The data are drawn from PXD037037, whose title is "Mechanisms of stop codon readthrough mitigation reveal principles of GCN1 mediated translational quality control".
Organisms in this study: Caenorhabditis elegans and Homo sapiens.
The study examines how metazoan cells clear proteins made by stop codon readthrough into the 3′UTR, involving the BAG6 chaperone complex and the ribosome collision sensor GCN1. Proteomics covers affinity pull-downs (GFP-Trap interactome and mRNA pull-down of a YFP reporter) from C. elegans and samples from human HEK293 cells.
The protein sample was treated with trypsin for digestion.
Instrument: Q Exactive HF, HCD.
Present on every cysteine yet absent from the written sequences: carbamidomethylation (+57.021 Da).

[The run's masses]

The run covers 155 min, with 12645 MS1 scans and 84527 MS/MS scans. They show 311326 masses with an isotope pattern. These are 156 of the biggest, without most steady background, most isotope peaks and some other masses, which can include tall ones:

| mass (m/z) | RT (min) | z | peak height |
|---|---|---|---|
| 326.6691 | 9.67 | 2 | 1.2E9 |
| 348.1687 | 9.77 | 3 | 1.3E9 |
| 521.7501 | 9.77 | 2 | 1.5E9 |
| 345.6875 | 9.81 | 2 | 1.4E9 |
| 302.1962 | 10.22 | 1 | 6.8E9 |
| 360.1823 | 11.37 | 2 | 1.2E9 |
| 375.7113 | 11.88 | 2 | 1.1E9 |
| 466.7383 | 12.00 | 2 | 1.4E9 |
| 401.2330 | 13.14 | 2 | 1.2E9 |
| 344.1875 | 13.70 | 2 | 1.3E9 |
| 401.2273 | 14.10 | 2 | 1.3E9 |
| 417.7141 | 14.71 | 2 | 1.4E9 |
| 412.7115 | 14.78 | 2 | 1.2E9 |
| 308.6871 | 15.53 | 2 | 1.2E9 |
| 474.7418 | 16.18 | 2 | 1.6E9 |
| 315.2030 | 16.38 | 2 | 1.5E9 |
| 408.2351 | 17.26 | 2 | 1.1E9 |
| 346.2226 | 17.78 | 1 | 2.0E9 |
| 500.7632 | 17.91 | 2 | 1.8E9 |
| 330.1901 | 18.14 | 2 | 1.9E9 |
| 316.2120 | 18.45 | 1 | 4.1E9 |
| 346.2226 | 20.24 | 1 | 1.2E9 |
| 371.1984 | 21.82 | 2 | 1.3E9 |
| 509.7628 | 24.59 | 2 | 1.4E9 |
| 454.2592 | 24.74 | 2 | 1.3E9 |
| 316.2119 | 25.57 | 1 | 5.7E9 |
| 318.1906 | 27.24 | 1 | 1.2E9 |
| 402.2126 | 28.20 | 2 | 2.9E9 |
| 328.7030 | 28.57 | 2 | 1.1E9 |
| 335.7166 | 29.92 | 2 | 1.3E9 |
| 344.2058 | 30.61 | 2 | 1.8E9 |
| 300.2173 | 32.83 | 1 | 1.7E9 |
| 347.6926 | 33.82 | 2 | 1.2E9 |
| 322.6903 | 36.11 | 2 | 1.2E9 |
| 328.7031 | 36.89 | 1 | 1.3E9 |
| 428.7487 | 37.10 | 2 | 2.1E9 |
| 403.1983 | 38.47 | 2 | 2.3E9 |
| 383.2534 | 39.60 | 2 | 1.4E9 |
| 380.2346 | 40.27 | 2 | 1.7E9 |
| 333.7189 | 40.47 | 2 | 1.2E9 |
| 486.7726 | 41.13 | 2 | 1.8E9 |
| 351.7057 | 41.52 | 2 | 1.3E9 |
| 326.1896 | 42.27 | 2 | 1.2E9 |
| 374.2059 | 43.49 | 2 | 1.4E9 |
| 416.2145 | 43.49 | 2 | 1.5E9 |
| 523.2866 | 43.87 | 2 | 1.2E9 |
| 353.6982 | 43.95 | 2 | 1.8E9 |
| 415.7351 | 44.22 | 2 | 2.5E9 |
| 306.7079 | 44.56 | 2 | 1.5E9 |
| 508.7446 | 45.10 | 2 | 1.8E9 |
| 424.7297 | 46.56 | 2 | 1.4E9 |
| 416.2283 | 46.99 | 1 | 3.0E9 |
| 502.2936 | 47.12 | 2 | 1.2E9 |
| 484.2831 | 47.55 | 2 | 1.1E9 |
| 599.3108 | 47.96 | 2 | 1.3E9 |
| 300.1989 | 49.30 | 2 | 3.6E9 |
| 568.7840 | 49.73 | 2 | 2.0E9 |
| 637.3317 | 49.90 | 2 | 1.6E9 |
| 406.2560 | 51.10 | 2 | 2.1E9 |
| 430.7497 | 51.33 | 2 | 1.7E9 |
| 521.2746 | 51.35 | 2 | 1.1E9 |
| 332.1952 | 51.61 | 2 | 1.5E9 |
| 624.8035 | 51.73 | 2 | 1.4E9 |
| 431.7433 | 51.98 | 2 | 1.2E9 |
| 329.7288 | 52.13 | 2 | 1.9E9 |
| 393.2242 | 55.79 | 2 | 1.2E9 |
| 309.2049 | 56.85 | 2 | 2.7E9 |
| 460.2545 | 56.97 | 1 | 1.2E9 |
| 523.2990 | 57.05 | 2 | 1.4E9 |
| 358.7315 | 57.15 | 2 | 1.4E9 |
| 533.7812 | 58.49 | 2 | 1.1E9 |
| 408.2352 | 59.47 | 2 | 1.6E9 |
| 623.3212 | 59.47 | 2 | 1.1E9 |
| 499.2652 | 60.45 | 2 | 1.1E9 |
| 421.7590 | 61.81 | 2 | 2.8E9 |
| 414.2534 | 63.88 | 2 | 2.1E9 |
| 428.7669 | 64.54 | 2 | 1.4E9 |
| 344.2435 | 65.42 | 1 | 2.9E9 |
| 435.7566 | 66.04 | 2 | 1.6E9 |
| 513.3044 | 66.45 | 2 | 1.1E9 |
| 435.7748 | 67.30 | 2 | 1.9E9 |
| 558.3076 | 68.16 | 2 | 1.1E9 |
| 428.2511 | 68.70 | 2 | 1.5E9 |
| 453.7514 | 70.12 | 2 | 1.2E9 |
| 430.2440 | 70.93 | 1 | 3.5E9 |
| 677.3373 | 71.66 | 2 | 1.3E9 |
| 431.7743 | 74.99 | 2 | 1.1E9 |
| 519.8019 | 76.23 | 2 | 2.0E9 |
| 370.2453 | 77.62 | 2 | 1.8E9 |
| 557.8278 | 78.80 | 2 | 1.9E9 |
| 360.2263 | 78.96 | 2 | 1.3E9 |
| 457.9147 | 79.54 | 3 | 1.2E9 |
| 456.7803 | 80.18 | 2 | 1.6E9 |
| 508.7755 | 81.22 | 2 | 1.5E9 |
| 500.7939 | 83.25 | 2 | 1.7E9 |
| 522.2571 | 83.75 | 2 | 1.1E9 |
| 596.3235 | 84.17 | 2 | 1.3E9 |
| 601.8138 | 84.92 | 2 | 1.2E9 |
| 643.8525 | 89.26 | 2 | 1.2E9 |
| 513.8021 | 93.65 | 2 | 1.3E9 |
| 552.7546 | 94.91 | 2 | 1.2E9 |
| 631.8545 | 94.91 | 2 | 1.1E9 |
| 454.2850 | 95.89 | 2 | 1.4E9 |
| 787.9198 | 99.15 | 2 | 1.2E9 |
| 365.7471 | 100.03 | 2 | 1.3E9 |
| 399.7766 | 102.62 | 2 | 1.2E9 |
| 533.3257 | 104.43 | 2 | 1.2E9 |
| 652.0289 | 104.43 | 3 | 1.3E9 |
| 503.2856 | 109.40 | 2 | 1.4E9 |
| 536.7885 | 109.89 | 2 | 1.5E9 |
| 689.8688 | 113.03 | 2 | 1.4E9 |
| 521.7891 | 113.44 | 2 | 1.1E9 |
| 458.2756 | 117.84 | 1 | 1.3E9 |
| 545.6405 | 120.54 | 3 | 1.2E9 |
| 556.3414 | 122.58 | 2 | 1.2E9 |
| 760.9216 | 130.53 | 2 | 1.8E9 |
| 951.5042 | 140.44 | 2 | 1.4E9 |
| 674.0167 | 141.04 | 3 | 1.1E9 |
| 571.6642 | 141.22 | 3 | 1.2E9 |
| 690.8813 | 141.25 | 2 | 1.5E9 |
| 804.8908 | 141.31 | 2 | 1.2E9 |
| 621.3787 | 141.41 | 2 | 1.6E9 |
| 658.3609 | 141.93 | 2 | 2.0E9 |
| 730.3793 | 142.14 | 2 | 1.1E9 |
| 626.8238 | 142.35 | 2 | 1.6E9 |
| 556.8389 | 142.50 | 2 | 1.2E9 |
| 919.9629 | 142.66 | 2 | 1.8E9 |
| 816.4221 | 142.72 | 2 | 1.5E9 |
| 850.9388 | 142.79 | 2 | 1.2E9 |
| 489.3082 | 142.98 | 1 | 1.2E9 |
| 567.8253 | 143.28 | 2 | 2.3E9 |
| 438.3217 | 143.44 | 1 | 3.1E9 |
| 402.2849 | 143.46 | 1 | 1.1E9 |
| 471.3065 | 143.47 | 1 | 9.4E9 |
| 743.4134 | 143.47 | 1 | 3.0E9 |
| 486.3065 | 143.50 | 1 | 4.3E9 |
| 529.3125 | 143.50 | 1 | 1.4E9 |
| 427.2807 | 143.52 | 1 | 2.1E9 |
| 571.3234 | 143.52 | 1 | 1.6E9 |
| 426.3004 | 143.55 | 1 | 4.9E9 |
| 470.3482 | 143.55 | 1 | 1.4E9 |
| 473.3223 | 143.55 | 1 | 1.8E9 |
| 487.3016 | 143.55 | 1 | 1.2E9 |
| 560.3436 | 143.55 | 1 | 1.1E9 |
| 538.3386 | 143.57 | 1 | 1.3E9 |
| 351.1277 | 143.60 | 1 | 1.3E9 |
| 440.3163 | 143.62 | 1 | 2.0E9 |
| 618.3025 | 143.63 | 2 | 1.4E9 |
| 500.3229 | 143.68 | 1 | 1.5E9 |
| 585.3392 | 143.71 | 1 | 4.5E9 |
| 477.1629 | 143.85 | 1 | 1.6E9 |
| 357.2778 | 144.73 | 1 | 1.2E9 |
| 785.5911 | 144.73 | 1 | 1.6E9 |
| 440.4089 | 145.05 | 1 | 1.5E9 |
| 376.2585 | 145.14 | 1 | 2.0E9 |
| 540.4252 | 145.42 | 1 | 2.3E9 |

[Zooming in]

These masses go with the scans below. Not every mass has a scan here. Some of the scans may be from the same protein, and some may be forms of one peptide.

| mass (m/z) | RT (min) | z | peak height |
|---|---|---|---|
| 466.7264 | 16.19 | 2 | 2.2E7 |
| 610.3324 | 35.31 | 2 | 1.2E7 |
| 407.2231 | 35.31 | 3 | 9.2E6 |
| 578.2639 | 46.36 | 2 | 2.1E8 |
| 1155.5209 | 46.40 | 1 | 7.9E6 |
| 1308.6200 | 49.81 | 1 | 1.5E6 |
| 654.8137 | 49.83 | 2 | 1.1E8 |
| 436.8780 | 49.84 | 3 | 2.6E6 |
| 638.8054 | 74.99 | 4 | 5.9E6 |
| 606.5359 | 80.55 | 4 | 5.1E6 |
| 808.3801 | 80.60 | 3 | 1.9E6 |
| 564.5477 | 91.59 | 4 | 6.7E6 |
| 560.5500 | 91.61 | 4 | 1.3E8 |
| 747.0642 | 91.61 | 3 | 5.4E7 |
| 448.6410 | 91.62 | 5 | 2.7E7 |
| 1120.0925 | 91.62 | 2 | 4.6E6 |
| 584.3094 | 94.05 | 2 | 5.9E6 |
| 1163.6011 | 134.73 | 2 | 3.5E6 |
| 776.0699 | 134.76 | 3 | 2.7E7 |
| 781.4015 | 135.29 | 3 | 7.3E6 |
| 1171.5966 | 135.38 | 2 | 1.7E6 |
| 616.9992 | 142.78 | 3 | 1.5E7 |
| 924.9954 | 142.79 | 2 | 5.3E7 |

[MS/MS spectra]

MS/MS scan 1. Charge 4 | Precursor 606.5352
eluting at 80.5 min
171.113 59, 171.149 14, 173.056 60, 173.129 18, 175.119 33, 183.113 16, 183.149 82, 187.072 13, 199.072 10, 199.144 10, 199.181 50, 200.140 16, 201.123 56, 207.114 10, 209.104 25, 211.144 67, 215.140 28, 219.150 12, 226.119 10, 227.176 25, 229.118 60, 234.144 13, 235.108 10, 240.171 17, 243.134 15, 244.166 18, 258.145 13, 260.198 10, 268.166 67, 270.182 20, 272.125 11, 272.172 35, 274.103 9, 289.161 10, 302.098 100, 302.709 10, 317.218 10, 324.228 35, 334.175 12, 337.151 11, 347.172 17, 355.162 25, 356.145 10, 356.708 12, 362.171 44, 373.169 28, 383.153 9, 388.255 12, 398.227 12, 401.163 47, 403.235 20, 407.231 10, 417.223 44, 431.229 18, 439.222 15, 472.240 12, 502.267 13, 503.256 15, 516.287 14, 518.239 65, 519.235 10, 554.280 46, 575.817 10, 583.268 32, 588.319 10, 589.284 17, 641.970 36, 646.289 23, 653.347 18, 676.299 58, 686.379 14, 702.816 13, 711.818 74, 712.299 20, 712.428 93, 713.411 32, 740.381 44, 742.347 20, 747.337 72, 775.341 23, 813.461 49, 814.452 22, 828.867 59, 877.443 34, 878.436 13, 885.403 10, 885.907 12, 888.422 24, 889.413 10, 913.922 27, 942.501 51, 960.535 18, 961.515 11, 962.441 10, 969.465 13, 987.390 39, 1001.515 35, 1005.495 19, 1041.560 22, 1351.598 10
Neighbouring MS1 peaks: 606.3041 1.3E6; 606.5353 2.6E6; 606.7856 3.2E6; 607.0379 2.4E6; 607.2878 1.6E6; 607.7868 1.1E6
Suggested sequence: GDEVVPGLYAAGECGAHSVHGANR
Confidence: high
Protein: Succinate dehydrogenase [ubiquinone] flavoprotein subunit, mitochondrial (sdha-1, Q09508)
Peak labels: y1 = 175.119, y2 = 289.161, y4 = 417.223, y5 = 554.280, y6 = 653.347, y7 = 740.381, y8 = 877.443, y8++ = 439.222, y10 = 1005.495, y10++ = 503.256, y11++ = 583.268, y13 = 1351.598, y13++ = 676.299, y14++ = 711.818, y15++ = 747.337, y16++ = 828.867, y17++ = 885.403, y18++ = 913.922, y19++ = 962.441, y19+++ = 641.970, b2 = 173.056, b3 = 302.098, b4 = 401.163, y14-H2O++ = 702.816, b4-H2O = 383.153, a3 = 274.103, a4 = 373.169, internal-PGL = 268.166, internal-GLY = 334.175, internal-PGLY = 431.229, internal-PGLYA = 502.267, y17++ iso1 = 885.907

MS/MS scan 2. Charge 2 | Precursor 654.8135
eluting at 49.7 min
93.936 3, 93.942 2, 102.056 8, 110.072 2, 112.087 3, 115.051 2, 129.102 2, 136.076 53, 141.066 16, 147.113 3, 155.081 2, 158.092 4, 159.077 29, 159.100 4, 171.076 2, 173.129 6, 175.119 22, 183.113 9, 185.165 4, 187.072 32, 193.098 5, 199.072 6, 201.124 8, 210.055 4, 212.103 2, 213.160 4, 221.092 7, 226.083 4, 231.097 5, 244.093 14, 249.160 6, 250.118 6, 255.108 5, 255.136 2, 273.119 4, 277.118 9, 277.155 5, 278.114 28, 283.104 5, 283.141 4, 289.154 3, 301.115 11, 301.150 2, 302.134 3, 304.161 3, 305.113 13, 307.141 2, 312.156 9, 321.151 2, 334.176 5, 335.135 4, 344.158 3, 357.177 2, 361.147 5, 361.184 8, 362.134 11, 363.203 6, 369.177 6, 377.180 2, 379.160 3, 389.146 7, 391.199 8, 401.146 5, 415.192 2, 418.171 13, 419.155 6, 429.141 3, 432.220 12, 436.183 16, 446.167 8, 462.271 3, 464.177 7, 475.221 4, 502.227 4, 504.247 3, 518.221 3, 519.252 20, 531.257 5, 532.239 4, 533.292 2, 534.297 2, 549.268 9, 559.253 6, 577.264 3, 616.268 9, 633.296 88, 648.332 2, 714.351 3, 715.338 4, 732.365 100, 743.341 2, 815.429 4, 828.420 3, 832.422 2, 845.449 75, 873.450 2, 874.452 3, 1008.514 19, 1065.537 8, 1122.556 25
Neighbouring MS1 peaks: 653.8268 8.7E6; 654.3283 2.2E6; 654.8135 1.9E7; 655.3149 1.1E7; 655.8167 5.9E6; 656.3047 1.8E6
Suggested sequence: GEGGYLVNSAGER
Confidence: high
Protein: Succinate dehydrogenase [ubiquinone] flavoprotein subunit, mitochondrial (sdha-1, Q09508)
Peak labels: y1 = 175.119, y2 = 304.161, y3 = 361.184, y4 = 432.220, y5 = 519.252, y6 = 633.296, y7 = 732.365, y8 = 845.449, y9 = 1008.514, y10 = 1065.537, y11 = 1122.556, b2 = 187.072, b3 = 244.093, b4 = 301.115, b5 = 464.177, b6 = 577.264, y1-NH3 = 158.092, y3-NH3 = 344.158, y4-NH3 = 415.192, y5-NH3 = 502.227, y6-NH3 = 616.268, y7-H2O = 714.351, y7-NH3 = 715.338, y8-NH3 = 828.420, b3-H2O = 226.083, b4-H2O = 283.104, b5-H2O = 446.167, b6-H2O = 559.253, a2 = 159.077, a4 = 273.119, a5 = 436.183, a6 = 549.268, internal-GG = 115.051, internal-LV-CO = 185.165, internal-GY-CO = 193.098, internal-LV = 213.160, internal-GY = 221.092, internal-YL-CO = 249.160, internal-YL = 277.155, internal-GGY = 278.114, internal-VNS-H2O = 283.141, internal-VNS = 301.150, internal-GYL = 334.176, internal-GGYL = 391.199, imm(E) = 102.056, imm(R-NH3) = 112.087, imm(Y) = 136.076

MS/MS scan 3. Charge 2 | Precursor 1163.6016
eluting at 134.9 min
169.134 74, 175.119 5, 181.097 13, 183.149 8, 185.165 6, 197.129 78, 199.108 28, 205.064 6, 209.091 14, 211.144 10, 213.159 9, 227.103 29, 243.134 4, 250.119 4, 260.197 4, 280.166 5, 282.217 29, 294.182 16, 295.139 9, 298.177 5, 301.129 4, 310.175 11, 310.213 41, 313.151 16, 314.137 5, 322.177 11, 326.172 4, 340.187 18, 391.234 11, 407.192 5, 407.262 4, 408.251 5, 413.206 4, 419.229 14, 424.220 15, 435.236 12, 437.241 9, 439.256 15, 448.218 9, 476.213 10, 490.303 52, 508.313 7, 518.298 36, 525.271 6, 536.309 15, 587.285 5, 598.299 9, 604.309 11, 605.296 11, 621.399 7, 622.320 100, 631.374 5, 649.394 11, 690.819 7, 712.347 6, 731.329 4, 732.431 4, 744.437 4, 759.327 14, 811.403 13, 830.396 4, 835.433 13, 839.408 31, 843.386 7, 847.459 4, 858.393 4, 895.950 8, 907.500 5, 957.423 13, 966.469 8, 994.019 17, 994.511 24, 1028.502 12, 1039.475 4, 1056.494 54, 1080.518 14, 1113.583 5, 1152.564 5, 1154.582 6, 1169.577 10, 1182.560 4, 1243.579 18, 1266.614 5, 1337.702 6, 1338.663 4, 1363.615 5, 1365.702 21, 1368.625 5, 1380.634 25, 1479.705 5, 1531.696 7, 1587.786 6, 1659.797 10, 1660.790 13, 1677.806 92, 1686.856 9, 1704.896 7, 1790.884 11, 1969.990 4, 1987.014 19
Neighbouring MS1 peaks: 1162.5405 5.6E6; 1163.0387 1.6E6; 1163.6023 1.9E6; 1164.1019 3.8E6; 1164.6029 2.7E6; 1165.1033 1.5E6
Suggested sequence: EPIPVIPTVHYNMGGVPTNYK
Confidence: high
Protein: Succinate dehydrogenase [ubiquinone] flavoprotein subunit, mitochondrial (sdha-1, Q09508)
Peak labels: y2 = 310.175, y3 = 424.220, y4 = 525.271, y5 = 622.320, y8 = 835.433, y9 = 966.469, y10 = 1080.518, y11 = 1243.579, y12 = 1380.634, y12++ = 690.819, y13 = 1479.705, y15 = 1677.806, y15++ = 839.408, y16 = 1790.884, y16++ = 895.950, y18 = 1987.014, y18++ = 994.019, b2 = 227.103, b3 = 340.187, b4 = 437.241, b5 = 536.309, b6 = 649.394, b16 = 1704.896, y3-NH3 = 407.192, y5-H2O = 604.309, y5-NH3 = 605.296, y12-NH3 = 1363.615, y15-H2O = 1659.797, y15-NH3 = 1660.790, y15-H2O++ = 830.396, y18-NH3 = 1969.990, b2-H2O = 209.091, b3-H2O = 322.177, b4-H2O = 419.229, b5-H2O = 518.298, b16-H2O = 1686.856, a2 = 199.108, a5 = 508.313, a6 = 621.399, internal-PV-CO = 169.134, internal-PI-CO = 183.149, internal-VI-CO = 185.165, internal-PV = 197.129, internal-PI = 211.144, internal-VI = 213.159, internal-PTV-H2O = 280.166, internal-PTN-H2O = 295.139, internal-PTV = 298.177, internal-HY = 301.129, internal-IPV = 310.213, internal-PTN = 313.151, internal-PTVH = 435.236, internal-PTNY = 476.213, internal-PTVHY = 598.299, internal-PTVHYN = 712.347

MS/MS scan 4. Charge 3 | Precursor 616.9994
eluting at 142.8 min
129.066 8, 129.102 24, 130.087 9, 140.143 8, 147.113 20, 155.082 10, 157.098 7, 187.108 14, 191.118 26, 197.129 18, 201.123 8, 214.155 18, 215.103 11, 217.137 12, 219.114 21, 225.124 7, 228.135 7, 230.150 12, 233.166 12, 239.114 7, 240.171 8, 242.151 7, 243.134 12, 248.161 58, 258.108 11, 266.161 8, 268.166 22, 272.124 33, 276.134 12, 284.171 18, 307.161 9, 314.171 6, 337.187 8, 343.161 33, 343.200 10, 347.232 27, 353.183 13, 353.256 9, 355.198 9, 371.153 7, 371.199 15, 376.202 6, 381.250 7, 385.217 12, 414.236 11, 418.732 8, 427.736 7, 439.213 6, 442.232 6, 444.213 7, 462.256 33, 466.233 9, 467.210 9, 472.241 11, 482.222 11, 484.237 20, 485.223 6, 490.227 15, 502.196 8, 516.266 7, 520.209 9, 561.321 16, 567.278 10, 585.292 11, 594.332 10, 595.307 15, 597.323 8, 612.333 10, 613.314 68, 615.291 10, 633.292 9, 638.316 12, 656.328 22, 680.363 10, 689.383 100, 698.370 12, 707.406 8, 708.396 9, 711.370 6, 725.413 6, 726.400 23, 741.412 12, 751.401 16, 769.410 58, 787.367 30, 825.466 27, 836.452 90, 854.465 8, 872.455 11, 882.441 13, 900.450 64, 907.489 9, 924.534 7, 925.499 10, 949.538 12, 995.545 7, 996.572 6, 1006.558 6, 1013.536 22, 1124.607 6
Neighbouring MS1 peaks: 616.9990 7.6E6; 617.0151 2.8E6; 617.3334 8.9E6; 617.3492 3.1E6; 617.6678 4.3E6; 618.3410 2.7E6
Suggested sequence: LPGISETAMIFAGVDVTK
Confidence: high
Protein: Succinate dehydrogenase [ubiquinone] flavoprotein subunit, mitochondrial (sdha-1, Q09508) (or a close relative)
Peak labels: y1 = 147.113, y2 = 248.161, y3 = 347.232, y4 = 462.256, y5 = 561.321, y7 = 689.383, y8 = 836.452, y8++ = 418.732, y9 = 949.538, b3 = 268.166, b4 = 381.250, b6 = 597.323, b7 = 698.370, b8 = 769.410, b9 = 900.450, b10 = 1013.536, y1-H2O = 129.102, y1-NH3 = 130.087, y2-H2O = 230.150, b7-H2O = 680.363, b8-H2O = 751.401, b9-H2O = 882.441, a3 = 240.171, a4 = 353.256, a8 = 741.412, a9 = 872.455, internal-AGV = 228.135, internal-GVD = 272.124, internal-FAG = 276.134, internal-VDV = 314.171, internal-AGVD = 343.161, internal-PGIS = 355.198, internal-PGISE = 484.237, internal-PGISET = 585.292

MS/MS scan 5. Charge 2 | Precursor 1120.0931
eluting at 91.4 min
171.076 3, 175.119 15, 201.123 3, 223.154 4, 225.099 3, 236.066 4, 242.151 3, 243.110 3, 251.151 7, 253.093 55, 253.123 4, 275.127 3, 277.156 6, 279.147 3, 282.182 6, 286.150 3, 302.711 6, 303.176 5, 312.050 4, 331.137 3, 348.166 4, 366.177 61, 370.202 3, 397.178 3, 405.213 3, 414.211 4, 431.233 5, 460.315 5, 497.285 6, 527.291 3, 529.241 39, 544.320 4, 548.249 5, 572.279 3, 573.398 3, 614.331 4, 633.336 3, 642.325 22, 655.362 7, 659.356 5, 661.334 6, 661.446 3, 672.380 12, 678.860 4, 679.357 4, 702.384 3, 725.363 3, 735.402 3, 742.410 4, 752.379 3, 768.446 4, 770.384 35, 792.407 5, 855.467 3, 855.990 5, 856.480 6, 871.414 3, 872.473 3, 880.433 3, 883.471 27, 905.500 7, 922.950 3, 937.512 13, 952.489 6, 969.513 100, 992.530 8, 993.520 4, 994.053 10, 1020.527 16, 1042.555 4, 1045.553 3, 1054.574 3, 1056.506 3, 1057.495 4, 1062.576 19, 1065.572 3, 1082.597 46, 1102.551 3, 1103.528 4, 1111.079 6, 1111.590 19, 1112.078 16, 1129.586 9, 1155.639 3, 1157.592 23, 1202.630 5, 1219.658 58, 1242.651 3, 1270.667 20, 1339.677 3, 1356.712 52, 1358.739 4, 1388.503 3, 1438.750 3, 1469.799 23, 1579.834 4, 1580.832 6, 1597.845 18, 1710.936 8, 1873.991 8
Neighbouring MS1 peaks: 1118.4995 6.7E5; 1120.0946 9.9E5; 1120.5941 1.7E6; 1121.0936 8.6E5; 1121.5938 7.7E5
Suggested sequence: DHIYLQLHHLPAEQLQQR
Confidence: high
Protein: Succinate dehydrogenase [ubiquinone] flavoprotein subunit, mitochondrial (sdha-1, Q09508)
Peak labels: y1 = 175.119, y2 = 303.176, y3 = 431.233, y4 = 544.320, y5 = 672.380, y8 = 969.513, y9 = 1082.597, y10 = 1219.658, y11 = 1356.712, y11++ = 678.860, y12 = 1469.799, y12++ = 735.402, y13 = 1597.845, y14 = 1710.936, y15 = 1873.991, y15++ = 937.512, y16++ = 994.053, y17++ = 1062.576, b2 = 253.093, b3 = 366.177, b4 = 529.241, b5 = 642.325, b6 = 770.384, b7 = 883.471, b8 = 1020.527, b9 = 1157.592, b10 = 1270.667, b12 = 1438.750, y2-NH3 = 286.150, y3-NH3 = 414.211, y4-NH3 = 527.291, y8-NH3 = 952.489, y9-NH3 = 1065.572, y10-NH3 = 1202.630, y11-NH3 = 1339.677, y13-H2O = 1579.834, y13-NH3 = 1580.832, b3-H2O = 348.166, b6-H2O = 752.379, a2 = 225.099, a5 = 614.331, a8 = 992.530, a9 = 1129.586, prec-H2O++ = 1111.079, internal-HI-CO = 223.154, internal-LQ = 242.151, internal-HI = 251.151, internal-HH = 275.127, internal-IY = 277.156, internal-LPA = 282.182, internal-YLQ = 405.213, y11++ iso1 = 679.357

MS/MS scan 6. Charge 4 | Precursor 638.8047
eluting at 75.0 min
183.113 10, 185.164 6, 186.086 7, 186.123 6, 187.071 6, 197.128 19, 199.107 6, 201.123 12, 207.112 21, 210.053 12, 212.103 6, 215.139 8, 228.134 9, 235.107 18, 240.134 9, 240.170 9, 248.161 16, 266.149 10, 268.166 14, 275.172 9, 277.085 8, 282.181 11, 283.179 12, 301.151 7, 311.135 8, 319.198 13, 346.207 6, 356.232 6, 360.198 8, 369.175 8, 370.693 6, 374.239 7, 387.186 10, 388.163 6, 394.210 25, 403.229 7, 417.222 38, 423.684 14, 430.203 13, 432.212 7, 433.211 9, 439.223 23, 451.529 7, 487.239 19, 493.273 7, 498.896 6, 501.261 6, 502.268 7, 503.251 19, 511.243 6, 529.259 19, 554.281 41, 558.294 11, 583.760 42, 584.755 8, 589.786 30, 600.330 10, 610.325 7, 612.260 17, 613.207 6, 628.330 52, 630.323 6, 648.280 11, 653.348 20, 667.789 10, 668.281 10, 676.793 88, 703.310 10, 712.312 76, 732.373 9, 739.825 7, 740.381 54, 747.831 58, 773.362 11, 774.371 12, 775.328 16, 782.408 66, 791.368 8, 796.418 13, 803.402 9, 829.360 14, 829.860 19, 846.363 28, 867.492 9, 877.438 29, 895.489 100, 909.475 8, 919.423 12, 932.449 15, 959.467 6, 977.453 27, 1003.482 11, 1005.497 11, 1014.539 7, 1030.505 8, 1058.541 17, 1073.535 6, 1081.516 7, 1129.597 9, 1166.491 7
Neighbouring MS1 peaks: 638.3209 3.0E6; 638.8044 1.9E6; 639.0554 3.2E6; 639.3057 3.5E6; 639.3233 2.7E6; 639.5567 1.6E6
Suggested sequence: unidentified

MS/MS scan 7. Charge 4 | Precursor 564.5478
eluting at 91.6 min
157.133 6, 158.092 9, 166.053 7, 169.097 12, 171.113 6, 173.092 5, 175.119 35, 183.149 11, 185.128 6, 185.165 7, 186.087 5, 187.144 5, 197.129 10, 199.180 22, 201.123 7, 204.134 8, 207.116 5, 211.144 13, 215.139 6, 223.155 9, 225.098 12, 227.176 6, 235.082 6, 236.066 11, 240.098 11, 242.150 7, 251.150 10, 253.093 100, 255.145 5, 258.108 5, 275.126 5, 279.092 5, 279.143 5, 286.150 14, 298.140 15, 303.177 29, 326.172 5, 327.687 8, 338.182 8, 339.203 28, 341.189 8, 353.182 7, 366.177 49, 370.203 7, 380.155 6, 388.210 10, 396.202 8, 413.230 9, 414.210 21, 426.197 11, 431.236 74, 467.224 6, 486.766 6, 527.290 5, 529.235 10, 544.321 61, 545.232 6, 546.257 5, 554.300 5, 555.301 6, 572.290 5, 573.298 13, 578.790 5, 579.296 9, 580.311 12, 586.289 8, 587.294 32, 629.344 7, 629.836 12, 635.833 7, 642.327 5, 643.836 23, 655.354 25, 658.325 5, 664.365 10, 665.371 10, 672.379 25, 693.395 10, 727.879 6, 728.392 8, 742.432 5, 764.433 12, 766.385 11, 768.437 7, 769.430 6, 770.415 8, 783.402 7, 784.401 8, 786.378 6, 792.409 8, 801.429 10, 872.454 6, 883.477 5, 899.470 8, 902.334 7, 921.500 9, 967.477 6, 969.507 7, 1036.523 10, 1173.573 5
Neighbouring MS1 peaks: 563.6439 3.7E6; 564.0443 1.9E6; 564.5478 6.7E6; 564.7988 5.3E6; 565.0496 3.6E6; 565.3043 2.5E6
Suggested sequence: DHIYLQLH(ox)HLPAEQLQQR
Confidence: low
Alternatives: DHIYLQLHH(ox)LPAEQLQQR (very low)
The fragments leave the site open.
Protein: Succinate dehydrogenase [ubiquinone] flavoprotein subunit, mitochondrial (sdha-1, Q09508), if the peptide is right
Peak labels (first sequence): y1 = 175.119, y2 = 303.177, y3 = 431.236, y4 = 544.321, y5 = 672.379, y6 = 801.429, y7 = 872.454, y8 = 969.507, b2 = 253.093, b3 = 366.177, b4 = 529.235, b5 = 642.327, b7 = 883.477, b8 = 1036.523, b9 = 1173.573, b9++ = 587.294, b10++ = 643.836, b12++ = 727.879, b13++ = 792.409, y1-NH3 = 158.092, y2-NH3 = 286.150, y3-NH3 = 414.210, y4-NH3 = 527.290, y5-NH3 = 655.354, y6-H2O = 783.402, y6-NH3 = 784.401, b2-H2O = 235.082, a2 = 225.098, a3 = 338.182, internal-PA = 169.097, internal-LP-CO = 183.149, internal-LP = 211.144, internal-HI-CO = 223.155, internal-EQ-H2O = 240.098, internal-LQ = 242.150, internal-HI = 251.150, internal-EQ = 258.108, internal-PAE = 298.140, internal-PAEQ = 426.197

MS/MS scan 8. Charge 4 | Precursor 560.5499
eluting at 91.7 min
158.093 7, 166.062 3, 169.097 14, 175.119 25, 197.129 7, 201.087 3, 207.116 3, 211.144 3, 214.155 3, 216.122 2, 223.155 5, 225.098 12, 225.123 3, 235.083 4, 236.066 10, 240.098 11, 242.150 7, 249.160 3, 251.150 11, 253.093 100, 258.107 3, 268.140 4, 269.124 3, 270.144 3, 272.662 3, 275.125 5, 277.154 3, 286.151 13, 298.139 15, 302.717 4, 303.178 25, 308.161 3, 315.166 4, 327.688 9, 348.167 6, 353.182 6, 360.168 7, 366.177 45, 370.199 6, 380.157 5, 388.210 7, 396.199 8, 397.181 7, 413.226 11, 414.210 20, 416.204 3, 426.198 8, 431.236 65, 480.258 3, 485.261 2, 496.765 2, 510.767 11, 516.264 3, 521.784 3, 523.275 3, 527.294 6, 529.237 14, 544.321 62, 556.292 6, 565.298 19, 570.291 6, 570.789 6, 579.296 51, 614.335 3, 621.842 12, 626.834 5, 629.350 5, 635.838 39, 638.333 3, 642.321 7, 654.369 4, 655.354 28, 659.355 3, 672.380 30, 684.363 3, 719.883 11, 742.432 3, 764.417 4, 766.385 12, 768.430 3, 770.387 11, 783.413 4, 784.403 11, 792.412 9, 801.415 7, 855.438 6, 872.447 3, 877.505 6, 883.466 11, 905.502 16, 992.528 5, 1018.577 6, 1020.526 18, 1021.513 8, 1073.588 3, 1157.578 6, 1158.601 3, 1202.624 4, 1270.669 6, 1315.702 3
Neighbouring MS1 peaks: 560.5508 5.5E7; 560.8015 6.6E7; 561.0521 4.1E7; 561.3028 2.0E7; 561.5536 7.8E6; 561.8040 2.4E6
Same neutral mass as scan 5, at another charge and at about the same time. Shared peaks include scan 5's b8, b9, b10, y1, y2, y3, y4 and y5.
Suggested sequence: DHIYLQLHHLPAEQLQQR
Confidence: high
Protein: Succinate dehydrogenase [ubiquinone] flavoprotein subunit, mitochondrial (sdha-1, Q09508)
Peak labels: y1 = 175.119, y2 = 303.178, y3 = 431.236, y3++ = 216.122, y4 = 544.321, y4++ = 272.662, y5 = 672.380, y6 = 801.415, y8++ = 485.261, b2 = 253.093, b3 = 366.177, b4 = 529.237, b5 = 642.321, b6 = 770.387, b7 = 883.466, b8 = 1020.526, b8++ = 510.767, b9 = 1157.578, b9++ = 579.296, b10 = 1270.669, b10++ = 635.838, b11++ = 684.363, b12++ = 719.883, b12+++ = 480.258, b13++ = 784.403, b13+++ = 523.275, y1-NH3 = 158.093, y2-NH3 = 286.151, y3-H2O = 413.226, y3-NH3 = 414.210, y4-NH3 = 527.294, y5-NH3 = 655.354, y6-H2O = 783.413, y7-NH3 = 855.438, y10-NH3 = 1202.624, b2-H2O = 235.083, b3-H2O = 348.167, b9-H2O++ = 570.291, b9-NH3++ = 570.789, b10-H2O++ = 626.834, a2 = 225.098, a8 = 992.528, prec-NH3++++ = 556.292, internal-PA = 169.097, internal-AE = 201.087, internal-LP = 211.144, internal-LQ-CO = 214.155, internal-HI-CO = 223.155, internal-EQ-H2O = 240.098, internal-LQ = 242.150, internal-IY-CO = 249.160, internal-HI = 251.150, internal-EQ = 258.107, internal-HH = 275.125, internal-IY = 277.154, internal-PAE = 298.139, internal-LHH = 388.210, internal-PAEQ = 426.198, internal-QLHH = 516.264

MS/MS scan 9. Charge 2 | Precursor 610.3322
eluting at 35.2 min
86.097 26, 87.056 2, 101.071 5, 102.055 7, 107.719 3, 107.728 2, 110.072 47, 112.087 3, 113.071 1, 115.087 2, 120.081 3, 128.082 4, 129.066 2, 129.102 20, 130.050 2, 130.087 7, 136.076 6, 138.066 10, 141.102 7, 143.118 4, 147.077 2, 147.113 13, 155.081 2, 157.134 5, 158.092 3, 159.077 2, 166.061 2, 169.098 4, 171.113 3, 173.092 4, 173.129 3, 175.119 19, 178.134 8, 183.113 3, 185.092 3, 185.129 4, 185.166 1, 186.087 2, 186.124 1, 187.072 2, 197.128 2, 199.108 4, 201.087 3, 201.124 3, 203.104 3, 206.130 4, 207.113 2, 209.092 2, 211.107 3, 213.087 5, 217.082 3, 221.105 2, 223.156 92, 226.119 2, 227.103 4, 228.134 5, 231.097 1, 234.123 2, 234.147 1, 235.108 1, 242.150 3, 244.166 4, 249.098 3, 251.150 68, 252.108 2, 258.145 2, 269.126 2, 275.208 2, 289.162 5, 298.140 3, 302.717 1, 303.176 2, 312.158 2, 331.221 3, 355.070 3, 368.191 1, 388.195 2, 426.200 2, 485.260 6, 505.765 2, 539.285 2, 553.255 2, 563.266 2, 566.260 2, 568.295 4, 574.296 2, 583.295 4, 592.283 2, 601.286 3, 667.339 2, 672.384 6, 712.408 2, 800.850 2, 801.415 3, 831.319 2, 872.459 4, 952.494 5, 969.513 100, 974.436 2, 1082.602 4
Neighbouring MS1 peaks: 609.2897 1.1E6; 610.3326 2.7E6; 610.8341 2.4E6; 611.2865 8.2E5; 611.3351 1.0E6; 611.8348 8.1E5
Against scan 8, the neutral mass is about 1019.52 Da lighter. The peaks in common include scan 8's y1, y2, y5, y6 and y8++. Shifted by that mass: scan 8's b10 to 251.150 (b2 here).
Suggested sequence: HLPAEQLQQR
Confidence: high
Protein: Succinate dehydrogenase [ubiquinone] flavoprotein subunit, mitochondrial (sdha-1, Q09508)
Peak labels: y1 = 175.119, y2 = 303.176, y5 = 672.384, y6 = 801.415, y7 = 872.459, y8 = 969.513, y8++ = 485.260, y9 = 1082.602, b2 = 251.150, y1-NH3 = 158.092, y8-NH3 = 952.494, a2 = 223.156, internal-PA-CO = 141.102, internal-PA = 169.098, internal-AE-CO = 173.092, internal-AE = 201.087, internal-QL = 242.150, internal-PAE = 298.140, internal-PAEQ = 426.200, internal-PAEQL = 539.285, internal-PAEQLQ = 667.339, imm(L/I) = 86.097, imm(Q) = 101.071, imm(E) = 102.055, imm(H) = 110.072, imm(R-NH3) = 112.087

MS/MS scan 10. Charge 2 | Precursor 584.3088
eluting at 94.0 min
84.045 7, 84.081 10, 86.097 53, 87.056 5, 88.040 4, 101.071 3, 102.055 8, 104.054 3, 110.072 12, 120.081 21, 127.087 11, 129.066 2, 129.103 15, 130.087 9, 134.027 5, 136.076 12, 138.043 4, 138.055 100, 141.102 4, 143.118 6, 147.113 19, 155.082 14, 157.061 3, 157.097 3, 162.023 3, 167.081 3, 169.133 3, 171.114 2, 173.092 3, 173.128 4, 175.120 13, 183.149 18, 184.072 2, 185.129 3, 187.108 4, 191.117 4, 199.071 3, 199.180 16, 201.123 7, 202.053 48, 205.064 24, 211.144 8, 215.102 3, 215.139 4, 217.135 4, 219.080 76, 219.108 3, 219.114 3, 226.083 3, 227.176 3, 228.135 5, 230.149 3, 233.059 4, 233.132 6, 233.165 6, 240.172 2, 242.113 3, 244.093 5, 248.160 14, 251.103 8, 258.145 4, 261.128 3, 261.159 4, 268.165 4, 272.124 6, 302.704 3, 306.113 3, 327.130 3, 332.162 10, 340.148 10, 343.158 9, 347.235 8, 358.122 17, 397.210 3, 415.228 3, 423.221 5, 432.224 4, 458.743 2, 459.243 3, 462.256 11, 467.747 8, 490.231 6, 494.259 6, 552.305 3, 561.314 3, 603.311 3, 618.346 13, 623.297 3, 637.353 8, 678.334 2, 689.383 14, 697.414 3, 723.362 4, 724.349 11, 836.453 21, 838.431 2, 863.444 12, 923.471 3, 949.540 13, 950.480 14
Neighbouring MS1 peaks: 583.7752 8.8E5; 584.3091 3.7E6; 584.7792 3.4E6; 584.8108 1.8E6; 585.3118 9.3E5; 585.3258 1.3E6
Compared with scan 4, the neutral mass is about 681.37 Da lighter. The peaks in common include that scan's y1, y2, y4, y7, y8 and y9. Shifted by that mass: that scan's b9 to 219.080 (b2 here), b10 to 332.162 (b3 here).
Suggested sequence: AM(ox)IFAGVDVTK
Confidence: high
Protein: Succinate dehydrogenase [ubiquinone] flavoprotein subunit, mitochondrial (sdha-1, Q09508) (or a close relative)
Peak labels: y1 = 147.113, y2 = 248.160, y4 = 462.256, y6 = 618.346, y7 = 689.383, y8 = 836.453, y9 = 949.540, b2 = 219.080, b3 = 332.162, y1-H2O = 129.103, y1-NH3 = 130.087, y2-H2O = 230.149, b2-CH4SO = 155.082, b3-CH4SO = 268.165, prec-CH4SO++ = 552.305, internal-AGV = 228.135, internal-GVD = 272.124, imm(K-NH3) = 84.081, imm(L/I) = 86.097, imm(D) = 88.040, imm(M) = 104.054, imm(F) = 120.081

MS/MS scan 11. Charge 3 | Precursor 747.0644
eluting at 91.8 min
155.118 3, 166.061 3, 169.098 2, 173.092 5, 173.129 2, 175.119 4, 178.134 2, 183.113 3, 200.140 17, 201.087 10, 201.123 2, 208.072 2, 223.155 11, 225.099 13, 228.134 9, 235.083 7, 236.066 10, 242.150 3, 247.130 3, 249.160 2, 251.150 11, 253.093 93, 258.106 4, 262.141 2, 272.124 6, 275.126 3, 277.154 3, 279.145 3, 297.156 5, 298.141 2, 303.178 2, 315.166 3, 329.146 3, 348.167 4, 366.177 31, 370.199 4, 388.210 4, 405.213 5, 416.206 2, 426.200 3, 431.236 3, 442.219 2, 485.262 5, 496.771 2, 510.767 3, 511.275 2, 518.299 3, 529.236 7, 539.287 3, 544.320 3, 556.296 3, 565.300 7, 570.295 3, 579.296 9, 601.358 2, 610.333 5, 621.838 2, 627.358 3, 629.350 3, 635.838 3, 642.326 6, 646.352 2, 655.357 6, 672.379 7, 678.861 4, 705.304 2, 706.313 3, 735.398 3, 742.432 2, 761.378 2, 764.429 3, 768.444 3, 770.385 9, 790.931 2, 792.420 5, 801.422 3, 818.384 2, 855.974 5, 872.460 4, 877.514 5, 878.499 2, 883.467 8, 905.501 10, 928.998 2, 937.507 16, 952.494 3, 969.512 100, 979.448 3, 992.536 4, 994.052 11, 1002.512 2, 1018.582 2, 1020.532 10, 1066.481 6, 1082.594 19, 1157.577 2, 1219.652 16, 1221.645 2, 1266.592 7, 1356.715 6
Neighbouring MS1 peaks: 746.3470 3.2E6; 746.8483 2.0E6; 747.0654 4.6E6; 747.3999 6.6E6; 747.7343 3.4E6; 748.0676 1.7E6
The same neutral mass as scan 5, at another charge and at about the same time. Shared peaks include that scan's y8, y9, y10, y11, y11++, y12++, y15++ and y16++.
Suggested sequence: DHIYLQLHHLPAEQLQQR
Confidence: high
Protein: Succinate dehydrogenase [ubiquinone] flavoprotein subunit, mitochondrial (sdha-1, Q09508)
Peak labels: y1 = 175.119, y2 = 303.178, y3 = 431.236, y4 = 544.320, y5 = 672.379, y6 = 801.422, y7 = 872.460, y8 = 969.512, y8++ = 485.262, y9 = 1082.594, y10 = 1219.652, y10++ = 610.333, y11 = 1356.715, y11++ = 678.861, y12++ = 735.398, y14++ = 855.974, y15++ = 937.507, y16++ = 994.052, b2 = 253.093, b3 = 366.177, b4 = 529.236, b5 = 642.326, b6 = 770.385, b7 = 883.467, b8 = 1020.532, b8++ = 510.767, b9 = 1157.577, b9++ = 579.296, b10++ = 635.838, y5-NH3 = 655.357, y8-NH3 = 952.494, y15-NH3++ = 928.998, b2-H2O = 235.083, b3-H2O = 348.167, b8-H2O = 1002.512, b9-H2O++ = 570.295, a2 = 225.099, a8 = 992.536, internal-PA = 169.098, internal-AE-CO = 173.092, internal-AE = 201.087, internal-HI-CO = 223.155, internal-LQ = 242.150, internal-HH-CO = 247.130, internal-IY-CO = 249.160, internal-HI = 251.150, internal-EQ = 258.106, internal-HH = 275.126, internal-IY = 277.154, internal-PAE = 298.141, internal-AEQ = 329.146, internal-LHH = 388.210, internal-YLQ = 405.213, internal-PAEQ = 426.200, internal-IYLQ = 518.299, internal-PAEQL = 539.287

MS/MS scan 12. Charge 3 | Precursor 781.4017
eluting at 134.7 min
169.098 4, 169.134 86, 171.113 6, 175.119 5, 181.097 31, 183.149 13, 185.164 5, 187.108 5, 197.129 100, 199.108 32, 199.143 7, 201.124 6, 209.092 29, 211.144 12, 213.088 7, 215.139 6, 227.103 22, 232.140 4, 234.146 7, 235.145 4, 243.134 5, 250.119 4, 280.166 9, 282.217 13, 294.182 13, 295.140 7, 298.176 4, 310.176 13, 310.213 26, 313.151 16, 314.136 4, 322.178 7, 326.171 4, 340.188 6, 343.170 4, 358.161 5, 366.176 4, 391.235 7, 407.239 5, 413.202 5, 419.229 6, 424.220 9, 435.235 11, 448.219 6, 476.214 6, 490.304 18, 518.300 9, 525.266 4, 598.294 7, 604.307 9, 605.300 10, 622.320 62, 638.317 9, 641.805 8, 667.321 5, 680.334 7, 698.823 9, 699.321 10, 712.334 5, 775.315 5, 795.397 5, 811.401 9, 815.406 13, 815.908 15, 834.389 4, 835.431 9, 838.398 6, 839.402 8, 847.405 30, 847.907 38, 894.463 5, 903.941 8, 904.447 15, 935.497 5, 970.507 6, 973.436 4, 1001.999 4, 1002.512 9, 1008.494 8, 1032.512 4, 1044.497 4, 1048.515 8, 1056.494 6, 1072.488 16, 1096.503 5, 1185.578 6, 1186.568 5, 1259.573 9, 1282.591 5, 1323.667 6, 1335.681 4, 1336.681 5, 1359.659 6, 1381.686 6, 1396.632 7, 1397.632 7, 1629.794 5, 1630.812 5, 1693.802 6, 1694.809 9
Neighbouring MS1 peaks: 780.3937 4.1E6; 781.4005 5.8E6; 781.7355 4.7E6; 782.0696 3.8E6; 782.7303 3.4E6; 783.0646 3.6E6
Against scan 3, the neutral mass is about 15.99 Da heavier. The peaks in common include that scan's b2, b3, y2, y3, y4, y5 and y8. Shifted by that mass, divided by the ion's charge: that scan's y10 to 1096.503, y11 to 1259.573, y12 to 1396.632, y12++ to 698.823, y15 to 1693.802.
Suggested sequence: EPIPVIPTVHYNM(ox)GGVPTNYK
Confidence: high
Protein: Succinate dehydrogenase [ubiquinone] flavoprotein subunit, mitochondrial (sdha-1, Q09508)
Peak labels: y2 = 310.176, y3 = 424.220, y4 = 525.266, y5 = 622.320, y8 = 835.431, y10 = 1096.503, y11 = 1259.573, y12 = 1396.632, y12++ = 698.823, y15 = 1693.802, y15++ = 847.405, y16++ = 903.941, y18++ = 1001.999, b2 = 227.103, b3 = 340.188, b15++ = 811.401, y5-H2O = 604.307, y10-CH4SO = 1032.512, y15-CH4SO = 1629.794, y15-CH4SO++ = 815.406, y15-H2O++ = 838.398, b2-H2O = 209.092, b3-H2O = 322.178, b4-H2O = 419.229, b5-H2O = 518.300, b19-NH3++ = 1008.494, a2 = 199.108, internal-PTV-H2O = 280.166, internal-PTN-H2O = 295.140, internal-PTV = 298.176, internal-IPV = 310.213, internal-PTN = 313.151, internal-PTVH = 435.235, internal-PTNY = 476.214, internal-PTVHY = 598.294, y12++ iso1 = 699.321, y15-CH4SO++ iso1 = 815.908, y15++ iso1 = 847.907, y16++ iso1 = 904.447, y12 iso1 = 1397.632, y15 iso1 = 1694.809

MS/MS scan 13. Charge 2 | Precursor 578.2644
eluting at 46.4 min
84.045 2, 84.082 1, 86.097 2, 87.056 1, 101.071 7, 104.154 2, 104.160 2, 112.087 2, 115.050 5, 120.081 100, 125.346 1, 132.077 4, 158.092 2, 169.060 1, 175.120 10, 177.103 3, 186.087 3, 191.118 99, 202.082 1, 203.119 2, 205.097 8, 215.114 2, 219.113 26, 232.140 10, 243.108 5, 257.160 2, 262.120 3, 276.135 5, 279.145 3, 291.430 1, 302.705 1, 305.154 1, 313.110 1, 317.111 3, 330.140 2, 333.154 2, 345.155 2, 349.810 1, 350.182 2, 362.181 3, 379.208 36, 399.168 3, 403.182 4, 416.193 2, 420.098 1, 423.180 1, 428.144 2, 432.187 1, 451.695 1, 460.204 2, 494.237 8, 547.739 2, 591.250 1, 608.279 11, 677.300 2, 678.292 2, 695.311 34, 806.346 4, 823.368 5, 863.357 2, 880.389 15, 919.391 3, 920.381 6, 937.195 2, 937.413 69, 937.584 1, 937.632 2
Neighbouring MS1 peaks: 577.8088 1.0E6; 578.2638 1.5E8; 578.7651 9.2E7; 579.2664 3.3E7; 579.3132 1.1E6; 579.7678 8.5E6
Suggested sequence: AFGGQSNDFGR
Confidence: high
Protein: Succinate dehydrogenase [ubiquinone] flavoprotein subunit, mitochondrial (sdha-1, Q09508)
Peak labels: y1 = 175.120, y2 = 232.140, y3 = 379.208, y4 = 494.237, y5 = 608.279, y6 = 695.311, y7 = 823.368, y8 = 880.389, y9 = 937.413, b2 = 219.113, b3 = 276.135, b4 = 333.154, y1-NH3 = 158.092, y2-NH3 = 215.114, y3-NH3 = 362.181, y5-NH3 = 591.250, y6-H2O = 677.300, y6-NH3 = 678.292, y7-NH3 = 806.346, y7-H2O++ = 403.182, y8-NH3 = 863.357, y8-NH3++ = 432.187, y9-NH3 = 920.381, y9-H2O++ = 460.204, a2 = 191.118, internal-GG = 115.050, internal-FG-CO = 177.103, internal-GQ = 186.087, internal-SN = 202.082, internal-FG = 205.097, internal-GGQ = 243.108, internal-FGG = 262.120, internal-SND = 317.111, internal-QSN = 330.140, imm(Q-NH3) = 84.045, imm(N) = 87.056, imm(Q) = 101.071, imm(R-NH3) = 112.087, imm(F) = 120.081

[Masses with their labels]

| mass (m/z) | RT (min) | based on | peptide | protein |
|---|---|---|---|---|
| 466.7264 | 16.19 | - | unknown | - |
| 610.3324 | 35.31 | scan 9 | HLPAEQLQQR | sdha-1 |
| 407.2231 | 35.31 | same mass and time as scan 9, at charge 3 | HLPAEQLQQR | sdha-1 |
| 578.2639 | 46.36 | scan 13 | AFGGQSNDFGR | sdha-1 |
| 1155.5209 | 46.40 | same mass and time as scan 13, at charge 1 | AFGGQSNDFGR | sdha-1 |
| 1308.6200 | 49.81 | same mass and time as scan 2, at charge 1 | GEGGYLVNSAGER | sdha-1 |
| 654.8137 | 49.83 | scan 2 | GEGGYLVNSAGER | sdha-1 |
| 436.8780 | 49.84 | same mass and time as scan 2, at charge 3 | GEGGYLVNSAGER | sdha-1 |
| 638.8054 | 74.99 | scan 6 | unknown | - |
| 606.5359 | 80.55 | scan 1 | GDEVVPGLYAAGECGAHSVHGANR | sdha-1 |
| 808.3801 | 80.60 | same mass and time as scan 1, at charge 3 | GDEVVPGLYAAGECGAHSVHGANR | sdha-1 |
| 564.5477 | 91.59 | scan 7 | DHIYLQLH(ox)HLPAEQLQQR (only a guess) | sdha-1, if the peptide is right |
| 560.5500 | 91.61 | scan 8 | DHIYLQLHHLPAEQLQQR | sdha-1 |
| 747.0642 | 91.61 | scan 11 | DHIYLQLHHLPAEQLQQR | sdha-1 |
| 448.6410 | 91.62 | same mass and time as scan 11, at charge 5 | DHIYLQLHHLPAEQLQQR | sdha-1 |
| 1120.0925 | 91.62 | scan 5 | DHIYLQLHHLPAEQLQQR | sdha-1 |
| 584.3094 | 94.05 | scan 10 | AM(ox)IFAGVDVTK | sdha-1 (or a close relative) |
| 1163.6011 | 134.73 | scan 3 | EPIPVIPTVHYNMGGVPTNYK | sdha-1 |
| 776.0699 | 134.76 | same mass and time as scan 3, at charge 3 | EPIPVIPTVHYNMGGVPTNYK | sdha-1 |
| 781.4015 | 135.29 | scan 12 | EPIPVIPTVHYNM(ox)GGVPTNYK | sdha-1 |
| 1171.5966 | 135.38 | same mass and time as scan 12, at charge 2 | EPIPVIPTVHYNM(ox)GGVPTNYK | sdha-1 |
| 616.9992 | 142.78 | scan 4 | LPGISETAMIFAGVDVTK | sdha-1 (or a close relative) |
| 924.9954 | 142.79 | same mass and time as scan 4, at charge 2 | LPGISETAMIFAGVDVTK | sdha-1 (or a close relative) |

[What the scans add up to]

- Scans 1, 2, 3, 4, 5, 8, 9, 10, 11, 12 and 13: 8 peptides of Succinate dehydrogenase [ubiquinone] flavoprotein subunit, mitochondrial (sdha-1, Q09508). These scans cover residues 153-163, 294-306, 343-399 and 410-433 of its 646 residues. 2 of the peptides could also come from a close relative. Scan 7 may belong here too.